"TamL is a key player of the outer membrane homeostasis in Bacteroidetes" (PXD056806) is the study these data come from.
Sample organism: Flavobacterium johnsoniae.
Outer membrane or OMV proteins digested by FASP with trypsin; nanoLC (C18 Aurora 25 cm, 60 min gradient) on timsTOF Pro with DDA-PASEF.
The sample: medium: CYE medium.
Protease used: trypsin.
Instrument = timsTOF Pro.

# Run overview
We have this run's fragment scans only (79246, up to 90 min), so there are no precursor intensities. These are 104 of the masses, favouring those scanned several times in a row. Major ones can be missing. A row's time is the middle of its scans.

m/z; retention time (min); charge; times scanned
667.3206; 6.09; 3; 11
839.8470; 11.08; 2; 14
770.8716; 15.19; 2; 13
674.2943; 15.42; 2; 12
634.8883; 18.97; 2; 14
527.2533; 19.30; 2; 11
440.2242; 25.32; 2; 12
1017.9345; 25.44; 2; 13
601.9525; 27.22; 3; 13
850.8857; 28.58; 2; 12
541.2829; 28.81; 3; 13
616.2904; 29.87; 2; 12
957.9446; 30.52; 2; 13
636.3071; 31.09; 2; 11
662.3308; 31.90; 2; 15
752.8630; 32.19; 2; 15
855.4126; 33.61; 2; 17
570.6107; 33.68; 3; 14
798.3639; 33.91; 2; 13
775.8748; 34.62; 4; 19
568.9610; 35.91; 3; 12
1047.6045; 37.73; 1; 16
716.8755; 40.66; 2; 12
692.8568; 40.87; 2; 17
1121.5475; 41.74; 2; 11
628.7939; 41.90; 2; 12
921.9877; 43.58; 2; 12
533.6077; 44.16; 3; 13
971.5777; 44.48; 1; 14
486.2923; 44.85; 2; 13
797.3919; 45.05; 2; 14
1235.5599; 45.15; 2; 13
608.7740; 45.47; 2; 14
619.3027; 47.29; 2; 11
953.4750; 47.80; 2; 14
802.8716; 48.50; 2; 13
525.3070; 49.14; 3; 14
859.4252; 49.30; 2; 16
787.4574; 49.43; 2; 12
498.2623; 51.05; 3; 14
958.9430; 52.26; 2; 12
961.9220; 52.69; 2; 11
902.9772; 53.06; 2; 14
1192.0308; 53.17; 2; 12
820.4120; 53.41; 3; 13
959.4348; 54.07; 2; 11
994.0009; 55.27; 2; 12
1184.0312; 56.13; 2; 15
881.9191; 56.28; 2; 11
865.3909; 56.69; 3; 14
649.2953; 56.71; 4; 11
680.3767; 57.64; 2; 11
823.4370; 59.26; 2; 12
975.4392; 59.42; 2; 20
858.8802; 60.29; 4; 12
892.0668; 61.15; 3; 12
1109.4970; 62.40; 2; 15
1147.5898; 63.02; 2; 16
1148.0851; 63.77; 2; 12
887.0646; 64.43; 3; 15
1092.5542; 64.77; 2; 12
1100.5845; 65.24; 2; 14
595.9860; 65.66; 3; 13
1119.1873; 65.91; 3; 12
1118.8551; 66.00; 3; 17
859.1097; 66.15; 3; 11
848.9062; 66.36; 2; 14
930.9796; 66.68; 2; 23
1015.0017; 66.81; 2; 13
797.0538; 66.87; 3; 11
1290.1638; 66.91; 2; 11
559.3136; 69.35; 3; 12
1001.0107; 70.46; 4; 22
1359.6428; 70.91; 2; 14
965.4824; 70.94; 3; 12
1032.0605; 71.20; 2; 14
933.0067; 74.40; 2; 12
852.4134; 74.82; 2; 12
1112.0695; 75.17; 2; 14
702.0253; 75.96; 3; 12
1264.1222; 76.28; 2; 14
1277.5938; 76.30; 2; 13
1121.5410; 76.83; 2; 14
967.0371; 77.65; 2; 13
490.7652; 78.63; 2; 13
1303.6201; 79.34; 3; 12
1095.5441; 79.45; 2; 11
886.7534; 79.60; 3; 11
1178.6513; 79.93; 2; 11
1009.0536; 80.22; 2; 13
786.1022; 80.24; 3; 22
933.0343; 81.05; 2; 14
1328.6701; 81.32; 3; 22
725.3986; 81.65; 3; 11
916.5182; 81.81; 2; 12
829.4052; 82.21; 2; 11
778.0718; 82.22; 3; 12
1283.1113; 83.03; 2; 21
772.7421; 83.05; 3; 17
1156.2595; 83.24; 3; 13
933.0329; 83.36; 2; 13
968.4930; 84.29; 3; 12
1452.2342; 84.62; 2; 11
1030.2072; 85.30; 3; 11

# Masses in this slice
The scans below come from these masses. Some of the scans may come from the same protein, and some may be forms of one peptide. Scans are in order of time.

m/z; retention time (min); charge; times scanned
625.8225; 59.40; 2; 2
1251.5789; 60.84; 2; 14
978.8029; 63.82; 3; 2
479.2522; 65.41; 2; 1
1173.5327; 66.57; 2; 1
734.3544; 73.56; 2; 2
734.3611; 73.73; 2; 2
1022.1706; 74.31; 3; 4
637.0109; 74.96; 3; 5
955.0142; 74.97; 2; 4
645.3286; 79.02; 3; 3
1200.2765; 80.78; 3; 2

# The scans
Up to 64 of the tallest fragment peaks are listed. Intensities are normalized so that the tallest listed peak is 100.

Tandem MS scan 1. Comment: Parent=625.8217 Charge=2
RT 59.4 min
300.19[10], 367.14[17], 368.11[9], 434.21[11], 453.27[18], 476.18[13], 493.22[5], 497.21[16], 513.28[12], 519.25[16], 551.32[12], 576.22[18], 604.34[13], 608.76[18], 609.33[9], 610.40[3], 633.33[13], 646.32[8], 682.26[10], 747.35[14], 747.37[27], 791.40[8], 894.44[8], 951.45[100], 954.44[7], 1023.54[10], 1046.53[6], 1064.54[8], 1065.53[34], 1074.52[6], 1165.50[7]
Interpreted peaks: y4 at 519.25, y6 at 747.37, y7 at 894.44, y8 at 951.45, y9 at 1064.54, b3 at 300.19, y9-H2O at 1046.53
ID: SVIGFDINETR [near certain, 99%]
From: UDP-glucose/GDP-mannose dehydrogenase (Fjoh_0356, A5FN34)

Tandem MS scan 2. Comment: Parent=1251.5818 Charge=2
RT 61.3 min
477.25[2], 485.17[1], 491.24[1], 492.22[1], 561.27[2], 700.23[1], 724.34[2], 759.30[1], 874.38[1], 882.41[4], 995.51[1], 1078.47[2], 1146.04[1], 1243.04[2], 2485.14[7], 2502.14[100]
Interpreted peaks: y5 at 561.27, y6 at 724.34, y8 at 882.41, y9 at 995.51, y21-H2O 2+ at 1078.47, parent at 2502.14
ID: TNIFADDNVSSSNAALGTYASNNR [toss-up, 60%]; or other [toss-up, 40%]
From: SusC-like TonB-dependent receptor (Fjoh_0736, A5FLZ8), if the peptide is right

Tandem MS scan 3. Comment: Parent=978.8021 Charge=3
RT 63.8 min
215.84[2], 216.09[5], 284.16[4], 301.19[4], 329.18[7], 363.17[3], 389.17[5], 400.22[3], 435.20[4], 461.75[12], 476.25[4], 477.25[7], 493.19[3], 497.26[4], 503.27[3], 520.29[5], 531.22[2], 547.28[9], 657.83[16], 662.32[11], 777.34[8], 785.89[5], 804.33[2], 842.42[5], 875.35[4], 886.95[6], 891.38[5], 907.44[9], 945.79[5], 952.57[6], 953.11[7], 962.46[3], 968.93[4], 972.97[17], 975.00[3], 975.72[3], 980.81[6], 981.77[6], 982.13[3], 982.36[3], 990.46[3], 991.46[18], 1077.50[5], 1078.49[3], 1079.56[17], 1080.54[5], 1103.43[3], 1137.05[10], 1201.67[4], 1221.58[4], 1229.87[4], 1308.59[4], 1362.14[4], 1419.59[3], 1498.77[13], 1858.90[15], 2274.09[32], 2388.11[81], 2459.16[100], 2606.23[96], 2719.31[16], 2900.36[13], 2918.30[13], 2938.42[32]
Interpreted peaks: y7 2+ at 461.75, y8 2+ at 497.26, y11 2+ at 657.83, y13 at 1498.77, y15 2+ at 842.42, y18 2+ at 972.97, y21 2+ at 1137.05, y22 at 2388.11, y23 at 2459.16, y24 at 2606.23, y25 at 2719.31, b2 at 216.09, b3 at 329.18, b4 at 476.25, b5 at 547.28, b6 at 662.32, b7 at 777.34, b8 at 891.38, b9 at 990.46, b10 at 1077.50, y23-NH3 2+ at 1221.58, b14-NH3 at 1419.59, a3 at 301.19, a9 at 962.46
ID: TNIFADDNVSSSNAALGTYASNNRLYR [near certain, 99%]
From: SusC-like TonB-dependent receptor (Fjoh_0736, A5FLZ8)

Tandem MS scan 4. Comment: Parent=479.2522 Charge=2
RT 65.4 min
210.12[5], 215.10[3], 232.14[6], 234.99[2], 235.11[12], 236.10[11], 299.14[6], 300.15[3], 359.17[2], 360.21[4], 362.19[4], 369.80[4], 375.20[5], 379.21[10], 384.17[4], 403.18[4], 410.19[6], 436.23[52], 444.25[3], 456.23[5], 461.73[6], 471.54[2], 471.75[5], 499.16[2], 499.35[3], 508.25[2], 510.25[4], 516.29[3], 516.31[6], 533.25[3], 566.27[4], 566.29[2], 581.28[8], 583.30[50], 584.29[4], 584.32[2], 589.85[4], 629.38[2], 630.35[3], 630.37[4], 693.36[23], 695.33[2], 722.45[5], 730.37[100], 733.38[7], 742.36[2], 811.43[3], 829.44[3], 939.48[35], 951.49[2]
Interpreted peaks: y2 at 232.14, y3 at 379.21, y4 at 436.23, y5 at 583.30, y6 at 730.37, y7 at 829.44, b3 at 375.20, y3-NH3 at 362.19, y5-NH3 at 566.27, b2-H2O at 210.12
ID: QVFFGFGR [near certain, 99%]
From: SusC-like TonB-dependent receptor (Fjoh_0736, A5FLZ8)

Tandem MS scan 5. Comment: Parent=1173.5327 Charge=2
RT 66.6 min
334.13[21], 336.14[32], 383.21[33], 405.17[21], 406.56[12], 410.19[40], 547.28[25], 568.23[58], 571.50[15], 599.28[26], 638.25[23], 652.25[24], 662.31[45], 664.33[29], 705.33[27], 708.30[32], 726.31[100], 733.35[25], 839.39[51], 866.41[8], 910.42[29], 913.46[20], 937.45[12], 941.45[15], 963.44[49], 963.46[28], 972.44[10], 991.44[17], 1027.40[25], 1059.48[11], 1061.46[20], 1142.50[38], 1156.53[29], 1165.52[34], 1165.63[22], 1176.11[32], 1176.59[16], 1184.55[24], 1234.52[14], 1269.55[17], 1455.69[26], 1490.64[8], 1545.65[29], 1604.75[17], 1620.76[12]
Against scan 3, this peptide measures about 588.33 Da lighter. The peaks in common include that scan's b5 and b6. Shifted by that mass: scan 3's y13 to 910.42 (y9 here).
Interpreted peaks: y3 at 334.13, y4 at 405.17, y5 at 568.23, y7 at 726.31, y8 at 839.39, y9 at 910.42, y13 at 1269.55, y15 at 1455.69, b5 at 547.28, b6 at 662.31, b16 at 1620.76, y6-NH3 at 652.25, y7-H2O at 708.30, y10-H2O at 963.46, y12-NH3 at 1165.52, b9-H2O at 972.44, b10-H2O at 1059.48, b12-NH3 at 1234.52, b15-NH3 at 1490.64
ID: TNIFADDNVSSSNAALGTYASNN [very likely, 90%]
From: SusC-like TonB-dependent receptor (Fjoh_0736, A5FLZ8)

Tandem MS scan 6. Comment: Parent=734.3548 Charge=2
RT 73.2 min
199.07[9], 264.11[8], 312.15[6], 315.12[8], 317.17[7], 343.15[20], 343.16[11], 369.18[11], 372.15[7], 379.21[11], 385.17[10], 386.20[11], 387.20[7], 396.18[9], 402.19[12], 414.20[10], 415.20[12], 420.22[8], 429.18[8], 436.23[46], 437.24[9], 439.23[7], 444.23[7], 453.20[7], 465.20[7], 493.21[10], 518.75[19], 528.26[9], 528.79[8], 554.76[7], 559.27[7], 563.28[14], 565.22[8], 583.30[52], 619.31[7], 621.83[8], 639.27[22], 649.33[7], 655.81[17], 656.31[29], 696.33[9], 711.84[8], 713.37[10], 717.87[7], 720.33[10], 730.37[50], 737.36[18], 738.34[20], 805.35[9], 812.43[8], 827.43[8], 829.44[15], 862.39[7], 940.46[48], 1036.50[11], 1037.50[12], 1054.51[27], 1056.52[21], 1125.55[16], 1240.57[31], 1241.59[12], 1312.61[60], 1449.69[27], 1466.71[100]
Relative to scan 4, this peptide measures about 510.21 Da heavier. Recurring here: that scan's y3, y4, y5, y6 and y7.
Interpreted peaks: y3 at 379.21, y4 at 436.23, y5 at 583.30, y6 at 730.37, y7 at 829.44, y8 at 940.46, y9 at 1054.51, y10 at 1125.55, y10 2+ at 563.28, y11 at 1240.57, y12 2+ at 656.31, b4 at 343.16, b5 at 414.20, b7 at 639.27, b8 at 738.34, y9-NH3 at 1037.50, y10-NH3 2+ at 554.76, b5-H2O at 396.18, b8-H2O at 720.33, a5 at 386.20, int. ADAN at 372.15
ID: GVADANQ(-nh3)VFFGFGR [toss-up, 50%]; or GVADAN(-nh3)QVFFGFGR [long shot, 25%]; or other [long shot, 25%]
From: SusC-like TonB-dependent receptor (Fjoh_0736, A5FLZ8), if the peptide is right

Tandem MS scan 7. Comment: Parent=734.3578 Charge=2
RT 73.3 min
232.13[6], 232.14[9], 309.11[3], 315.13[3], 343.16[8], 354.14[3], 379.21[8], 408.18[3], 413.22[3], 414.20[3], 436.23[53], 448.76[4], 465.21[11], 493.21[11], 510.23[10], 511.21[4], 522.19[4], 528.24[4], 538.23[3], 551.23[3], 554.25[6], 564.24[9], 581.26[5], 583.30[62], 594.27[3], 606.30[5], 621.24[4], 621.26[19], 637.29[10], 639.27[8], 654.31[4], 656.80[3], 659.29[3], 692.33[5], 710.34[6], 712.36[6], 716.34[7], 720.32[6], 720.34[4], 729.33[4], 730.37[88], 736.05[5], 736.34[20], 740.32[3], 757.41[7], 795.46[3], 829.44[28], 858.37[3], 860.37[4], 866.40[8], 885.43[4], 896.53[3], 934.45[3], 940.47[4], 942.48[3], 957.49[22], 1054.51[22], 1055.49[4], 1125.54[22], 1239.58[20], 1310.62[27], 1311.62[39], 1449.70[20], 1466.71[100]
Against scan 4, this peptide measures about 510.21 Da heavier. The peaks in common include that scan's y2, y3, y4, y5, y6 and y7.
Interpreted peaks: y2 at 232.14, y3 at 379.21, y4 at 436.23, y5 at 583.30, y6 at 730.37, y7 at 829.44, y8 at 957.49, y9 at 1054.51, y10 at 1125.54, y12 at 1311.62, b4 at 343.16, b5 at 414.20, b6 at 511.21, b7 at 639.27, y8-NH3 at 940.47, b6-H2O at 493.21, b7-H2O at 621.26, b8-H2O at 720.34
ID: GVADAN(-nh3)QVFFGFGR [likely, 65%]; or GVADANQ(-nh3)VFFGFGR [long shot, 10%]; or other [long shot, 25%]
From: SusC-like TonB-dependent receptor (Fjoh_0736, A5FLZ8), if the peptide is right

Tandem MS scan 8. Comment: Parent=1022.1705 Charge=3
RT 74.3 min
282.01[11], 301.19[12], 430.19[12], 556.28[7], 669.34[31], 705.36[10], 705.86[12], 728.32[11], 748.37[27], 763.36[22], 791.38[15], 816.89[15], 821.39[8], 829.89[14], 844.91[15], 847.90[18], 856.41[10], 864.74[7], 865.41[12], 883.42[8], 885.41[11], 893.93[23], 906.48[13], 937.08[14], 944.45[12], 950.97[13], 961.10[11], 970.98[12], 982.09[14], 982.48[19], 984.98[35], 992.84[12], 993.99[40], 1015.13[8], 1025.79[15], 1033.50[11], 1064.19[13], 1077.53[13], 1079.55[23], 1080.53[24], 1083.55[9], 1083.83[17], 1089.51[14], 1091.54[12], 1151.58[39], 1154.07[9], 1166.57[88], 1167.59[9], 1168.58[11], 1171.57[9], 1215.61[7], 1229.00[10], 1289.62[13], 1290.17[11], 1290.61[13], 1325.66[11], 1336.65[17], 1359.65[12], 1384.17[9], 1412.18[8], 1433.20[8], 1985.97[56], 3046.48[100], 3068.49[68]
Interpreted peaks: y8 at 883.42, y9 at 982.48, y10 at 1079.55, y11 at 1166.57, y13 at 1336.65, y17 2+ at 906.48, y21 2+ at 1151.58, y24 2+ at 1325.66, b7 at 763.36, b18 at 1985.97, b20 2+ at 1091.54, b22 2+ at 1215.61, y4-NH3 at 430.19, y8-H2O at 865.41, b15-NH3 2+ at 856.41, b18-NH3 2+ at 984.98, b19-NH3 2+ at 1033.50
ID: VTVDANYNFNDKLYAGLSPVTFTSADNK [very likely, 90%]
From: SusC-like TonB-dependent receptor (Fjoh_0736, A5FLZ8)

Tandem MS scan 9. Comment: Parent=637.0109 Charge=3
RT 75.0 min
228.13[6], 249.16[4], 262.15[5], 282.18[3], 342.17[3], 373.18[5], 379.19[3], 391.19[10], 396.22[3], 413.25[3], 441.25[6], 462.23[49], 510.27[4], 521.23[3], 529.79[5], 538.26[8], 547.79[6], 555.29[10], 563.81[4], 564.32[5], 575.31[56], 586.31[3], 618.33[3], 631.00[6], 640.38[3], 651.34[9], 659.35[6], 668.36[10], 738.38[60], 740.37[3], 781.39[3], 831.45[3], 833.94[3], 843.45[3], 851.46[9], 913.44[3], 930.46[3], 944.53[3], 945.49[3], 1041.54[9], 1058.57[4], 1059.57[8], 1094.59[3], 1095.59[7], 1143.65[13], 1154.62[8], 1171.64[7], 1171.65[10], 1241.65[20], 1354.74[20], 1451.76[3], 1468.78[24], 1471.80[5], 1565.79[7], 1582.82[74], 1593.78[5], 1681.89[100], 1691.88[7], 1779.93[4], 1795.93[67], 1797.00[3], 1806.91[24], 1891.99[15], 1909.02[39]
Interpreted peaks: y2 at 262.15, y3 at 391.19, y4 at 462.23, y5 at 575.31, y6 at 738.38, y7 at 851.46, y9 at 1094.59, y9 2+ at 547.79, y10 at 1241.65, y11 at 1354.74, y12 at 1468.78, y13 at 1582.82, y14 at 1681.89, y15 at 1795.93, b2 at 228.13, b4 at 441.25, b5 at 555.29, b6 at 668.36, b8 at 930.46, b9 at 1058.57, b9 2+ at 529.79, b10 at 1171.65, y3-H2O at 373.18, y12-NH3 at 1451.76, y13-NH3 at 1565.79, b5-NH3 at 538.26, b6-NH3 at 651.34, b8-NH3 at 913.44, b9-NH3 at 1041.54, b10-NH3 at 1154.62, b11-NH3 2+ at 659.35, a4 at 413.25, a6 at 640.38, a10 at 1143.65, parent-H2O 3+ at 631.00, parent at 1909.02
ID: LNVNNLFDKIYIAESR [near certain, 99%]
From: SusC-like TonB-dependent receptor (Fjoh_0736, A5FLZ8)

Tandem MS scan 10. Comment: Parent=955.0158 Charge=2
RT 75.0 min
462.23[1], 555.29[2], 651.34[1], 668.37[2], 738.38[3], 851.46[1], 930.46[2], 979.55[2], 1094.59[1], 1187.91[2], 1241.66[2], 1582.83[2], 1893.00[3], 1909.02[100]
Same neutral mass as scan 9, at another charge and at about the same time. Recurring here: scan 9's b6, b8, y4, y6, y7, y9, y10 and y13.
Interpreted peaks: y4 at 462.23, y6 at 738.38, y7 at 851.46, y8 at 979.55, y9 at 1094.59, y10 at 1241.66, y13 at 1582.83, b5 at 555.29, b6 at 668.37, b8 at 930.46, b6-NH3 at 651.34, parent at 1909.02
ID: LNVNNLFDKIYIAESR [very likely, 90%]
From: SusC-like TonB-dependent receptor (Fjoh_0736, A5FLZ8)

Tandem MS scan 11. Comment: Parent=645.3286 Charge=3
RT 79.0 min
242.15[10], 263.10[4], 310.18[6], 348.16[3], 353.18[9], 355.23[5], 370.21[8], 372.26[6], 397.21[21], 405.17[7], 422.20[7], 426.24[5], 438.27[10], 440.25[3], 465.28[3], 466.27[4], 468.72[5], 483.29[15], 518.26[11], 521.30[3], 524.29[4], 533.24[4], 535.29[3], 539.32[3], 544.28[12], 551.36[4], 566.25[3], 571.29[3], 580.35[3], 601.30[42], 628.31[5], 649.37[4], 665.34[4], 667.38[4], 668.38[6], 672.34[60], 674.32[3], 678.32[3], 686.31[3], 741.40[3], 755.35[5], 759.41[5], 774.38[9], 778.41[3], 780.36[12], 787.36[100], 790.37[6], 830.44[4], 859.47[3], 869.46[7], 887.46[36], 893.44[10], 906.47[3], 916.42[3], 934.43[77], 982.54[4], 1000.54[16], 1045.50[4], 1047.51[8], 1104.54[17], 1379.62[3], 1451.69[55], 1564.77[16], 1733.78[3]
Interpreted peaks: y2 at 310.18, y3 at 397.21, y4 at 544.28, y5 at 601.30, y6 at 672.34, y7 at 787.36, y8 at 934.43, y9 at 1047.51, y10 at 1104.54, y13 at 1451.69, y14 at 1564.77, b3 at 242.15, b4 at 370.21, b5 at 483.29, b6 at 580.35, b7 at 667.38, b8 at 830.44, b9 at 887.46, b10 at 1000.54, y8-H2O at 916.42, y14-NH3 2+ at 774.38, b4-NH3 at 353.18, b5-H2O at 465.28, b5-NH3 at 466.27, b7-H2O at 649.37, b9-H2O at 869.46, b10-H2O at 982.54, a9 at 859.47, int. FD at 263.10, int. LQL at 355.23, int. QLPS at 426.24, int. PSYGL at 518.26
ID: GALQLPSYGLFDAGFSYK [near certain, 99%]
From: SusC-like TonB-dependent receptor (Fjoh_0736, A5FLZ8)

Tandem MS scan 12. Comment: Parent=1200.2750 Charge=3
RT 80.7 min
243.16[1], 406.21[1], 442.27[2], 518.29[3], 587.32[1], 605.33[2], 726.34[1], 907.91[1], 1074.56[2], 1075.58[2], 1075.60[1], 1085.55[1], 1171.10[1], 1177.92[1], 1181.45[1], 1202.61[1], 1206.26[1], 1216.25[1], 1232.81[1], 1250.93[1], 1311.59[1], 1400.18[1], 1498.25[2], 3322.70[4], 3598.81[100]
Interpreted peaks: y13 2+ at 726.34, b5 at 518.29, b6 at 605.33, b21 2+ at 1074.56
ID: LYAGLSPVTFTSADNKGALQLPSYGLFDAGFSYK [toss-up, 60%]; or other [toss-up, 40%]
From: SusC-like TonB-dependent receptor (Fjoh_0736, A5FLZ8), if the peptide is right

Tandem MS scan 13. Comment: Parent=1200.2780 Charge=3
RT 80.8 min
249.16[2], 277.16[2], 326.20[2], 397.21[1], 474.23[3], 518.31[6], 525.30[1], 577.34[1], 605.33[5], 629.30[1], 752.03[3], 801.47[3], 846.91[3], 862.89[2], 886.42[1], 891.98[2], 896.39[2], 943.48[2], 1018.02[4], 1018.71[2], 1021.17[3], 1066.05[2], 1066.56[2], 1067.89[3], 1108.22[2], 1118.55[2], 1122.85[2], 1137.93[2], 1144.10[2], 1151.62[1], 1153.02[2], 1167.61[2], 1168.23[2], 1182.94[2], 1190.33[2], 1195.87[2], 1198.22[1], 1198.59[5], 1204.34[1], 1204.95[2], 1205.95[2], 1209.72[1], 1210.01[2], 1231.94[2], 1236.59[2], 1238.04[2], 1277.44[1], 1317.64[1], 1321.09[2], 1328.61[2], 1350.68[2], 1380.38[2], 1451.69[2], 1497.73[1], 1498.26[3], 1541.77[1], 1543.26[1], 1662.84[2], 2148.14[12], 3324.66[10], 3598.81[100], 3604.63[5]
Against scan 11, the neutral mass is about 1664.85 Da heavier. Recurring here: that scan's y3 and y13. Moved by the same mass: scan 11's b5 to 2148.14 (b21 here).
Interpreted peaks: y3 at 397.21, y13 at 1451.69, y15 2+ at 846.91, y28 2+ at 1497.73, y32 3+ at 1108.22, b2 at 277.16, b5 at 518.31, b6 at 605.33, b20 2+ at 1018.02, b21 at 2148.14, b21-NH3 2+ at 1066.05, a2 at 249.16, a6 at 577.34, parent at 3598.81, b21-NH3 2+ 13C at 1066.56
ID: LYAGLSPVTFTSADNKGALQLPSYGLFDAGFSYK [toss-up, 60%]; or other [toss-up, 40%]
From: SusC-like TonB-dependent receptor (Fjoh_0736, A5FLZ8), if the peptide is right

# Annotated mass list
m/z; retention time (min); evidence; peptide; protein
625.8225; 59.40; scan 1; SVIGFDINETR; UDP-glucose/GDP-mannose dehydrogenase (A5FN34)
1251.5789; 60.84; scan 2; TNIFADDNVSSSNAALGTYASNNR (uncertain); SusC-like TonB-dependent receptor (A5FLZ8), if the peptide is right
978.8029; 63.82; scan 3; TNIFADDNVSSSNAALGTYASNNRLYR; SusC-like TonB-dependent receptor (A5FLZ8)
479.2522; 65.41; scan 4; QVFFGFGR; SusC-like TonB-dependent receptor (A5FLZ8)
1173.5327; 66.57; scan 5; TNIFADDNVSSSNAALGTYASNN; SusC-like TonB-dependent receptor (A5FLZ8)
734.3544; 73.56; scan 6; GVADANQ(-nh3)VFFGFGR (uncertain); SusC-like TonB-dependent receptor (A5FLZ8), if the peptide is right
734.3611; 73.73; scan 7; GVADAN(-nh3)QVFFGFGR (uncertain); SusC-like TonB-dependent receptor (A5FLZ8), if the peptide is right
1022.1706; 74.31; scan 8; VTVDANYNFNDKLYAGLSPVTFTSADNK; SusC-like TonB-dependent receptor (A5FLZ8)
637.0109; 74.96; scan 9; LNVNNLFDKIYIAESR; SusC-like TonB-dependent receptor (A5FLZ8)
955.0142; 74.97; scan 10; LNVNNLFDKIYIAESR; SusC-like TonB-dependent receptor (A5FLZ8)
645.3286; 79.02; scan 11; GALQLPSYGLFDAGFSYK; SusC-like TonB-dependent receptor (A5FLZ8)
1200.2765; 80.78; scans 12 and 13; LYAGLSPVTFTSADNKGALQLPSYGLFDAGFSYK (uncertain); SusC-like TonB-dependent receptor (A5FLZ8), if the peptide is right

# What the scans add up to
- Scans 3, 4, 5, 8, 9, 10 and 11: 6 peptides of SusC-like TonB-dependent receptor (Fjoh_0736, A5FLZ8). These scans cover residues 816-861, 876-918 and 925-932 of its 942 residues. Scans 2, 6, 7, 12 and 13 may belong here too.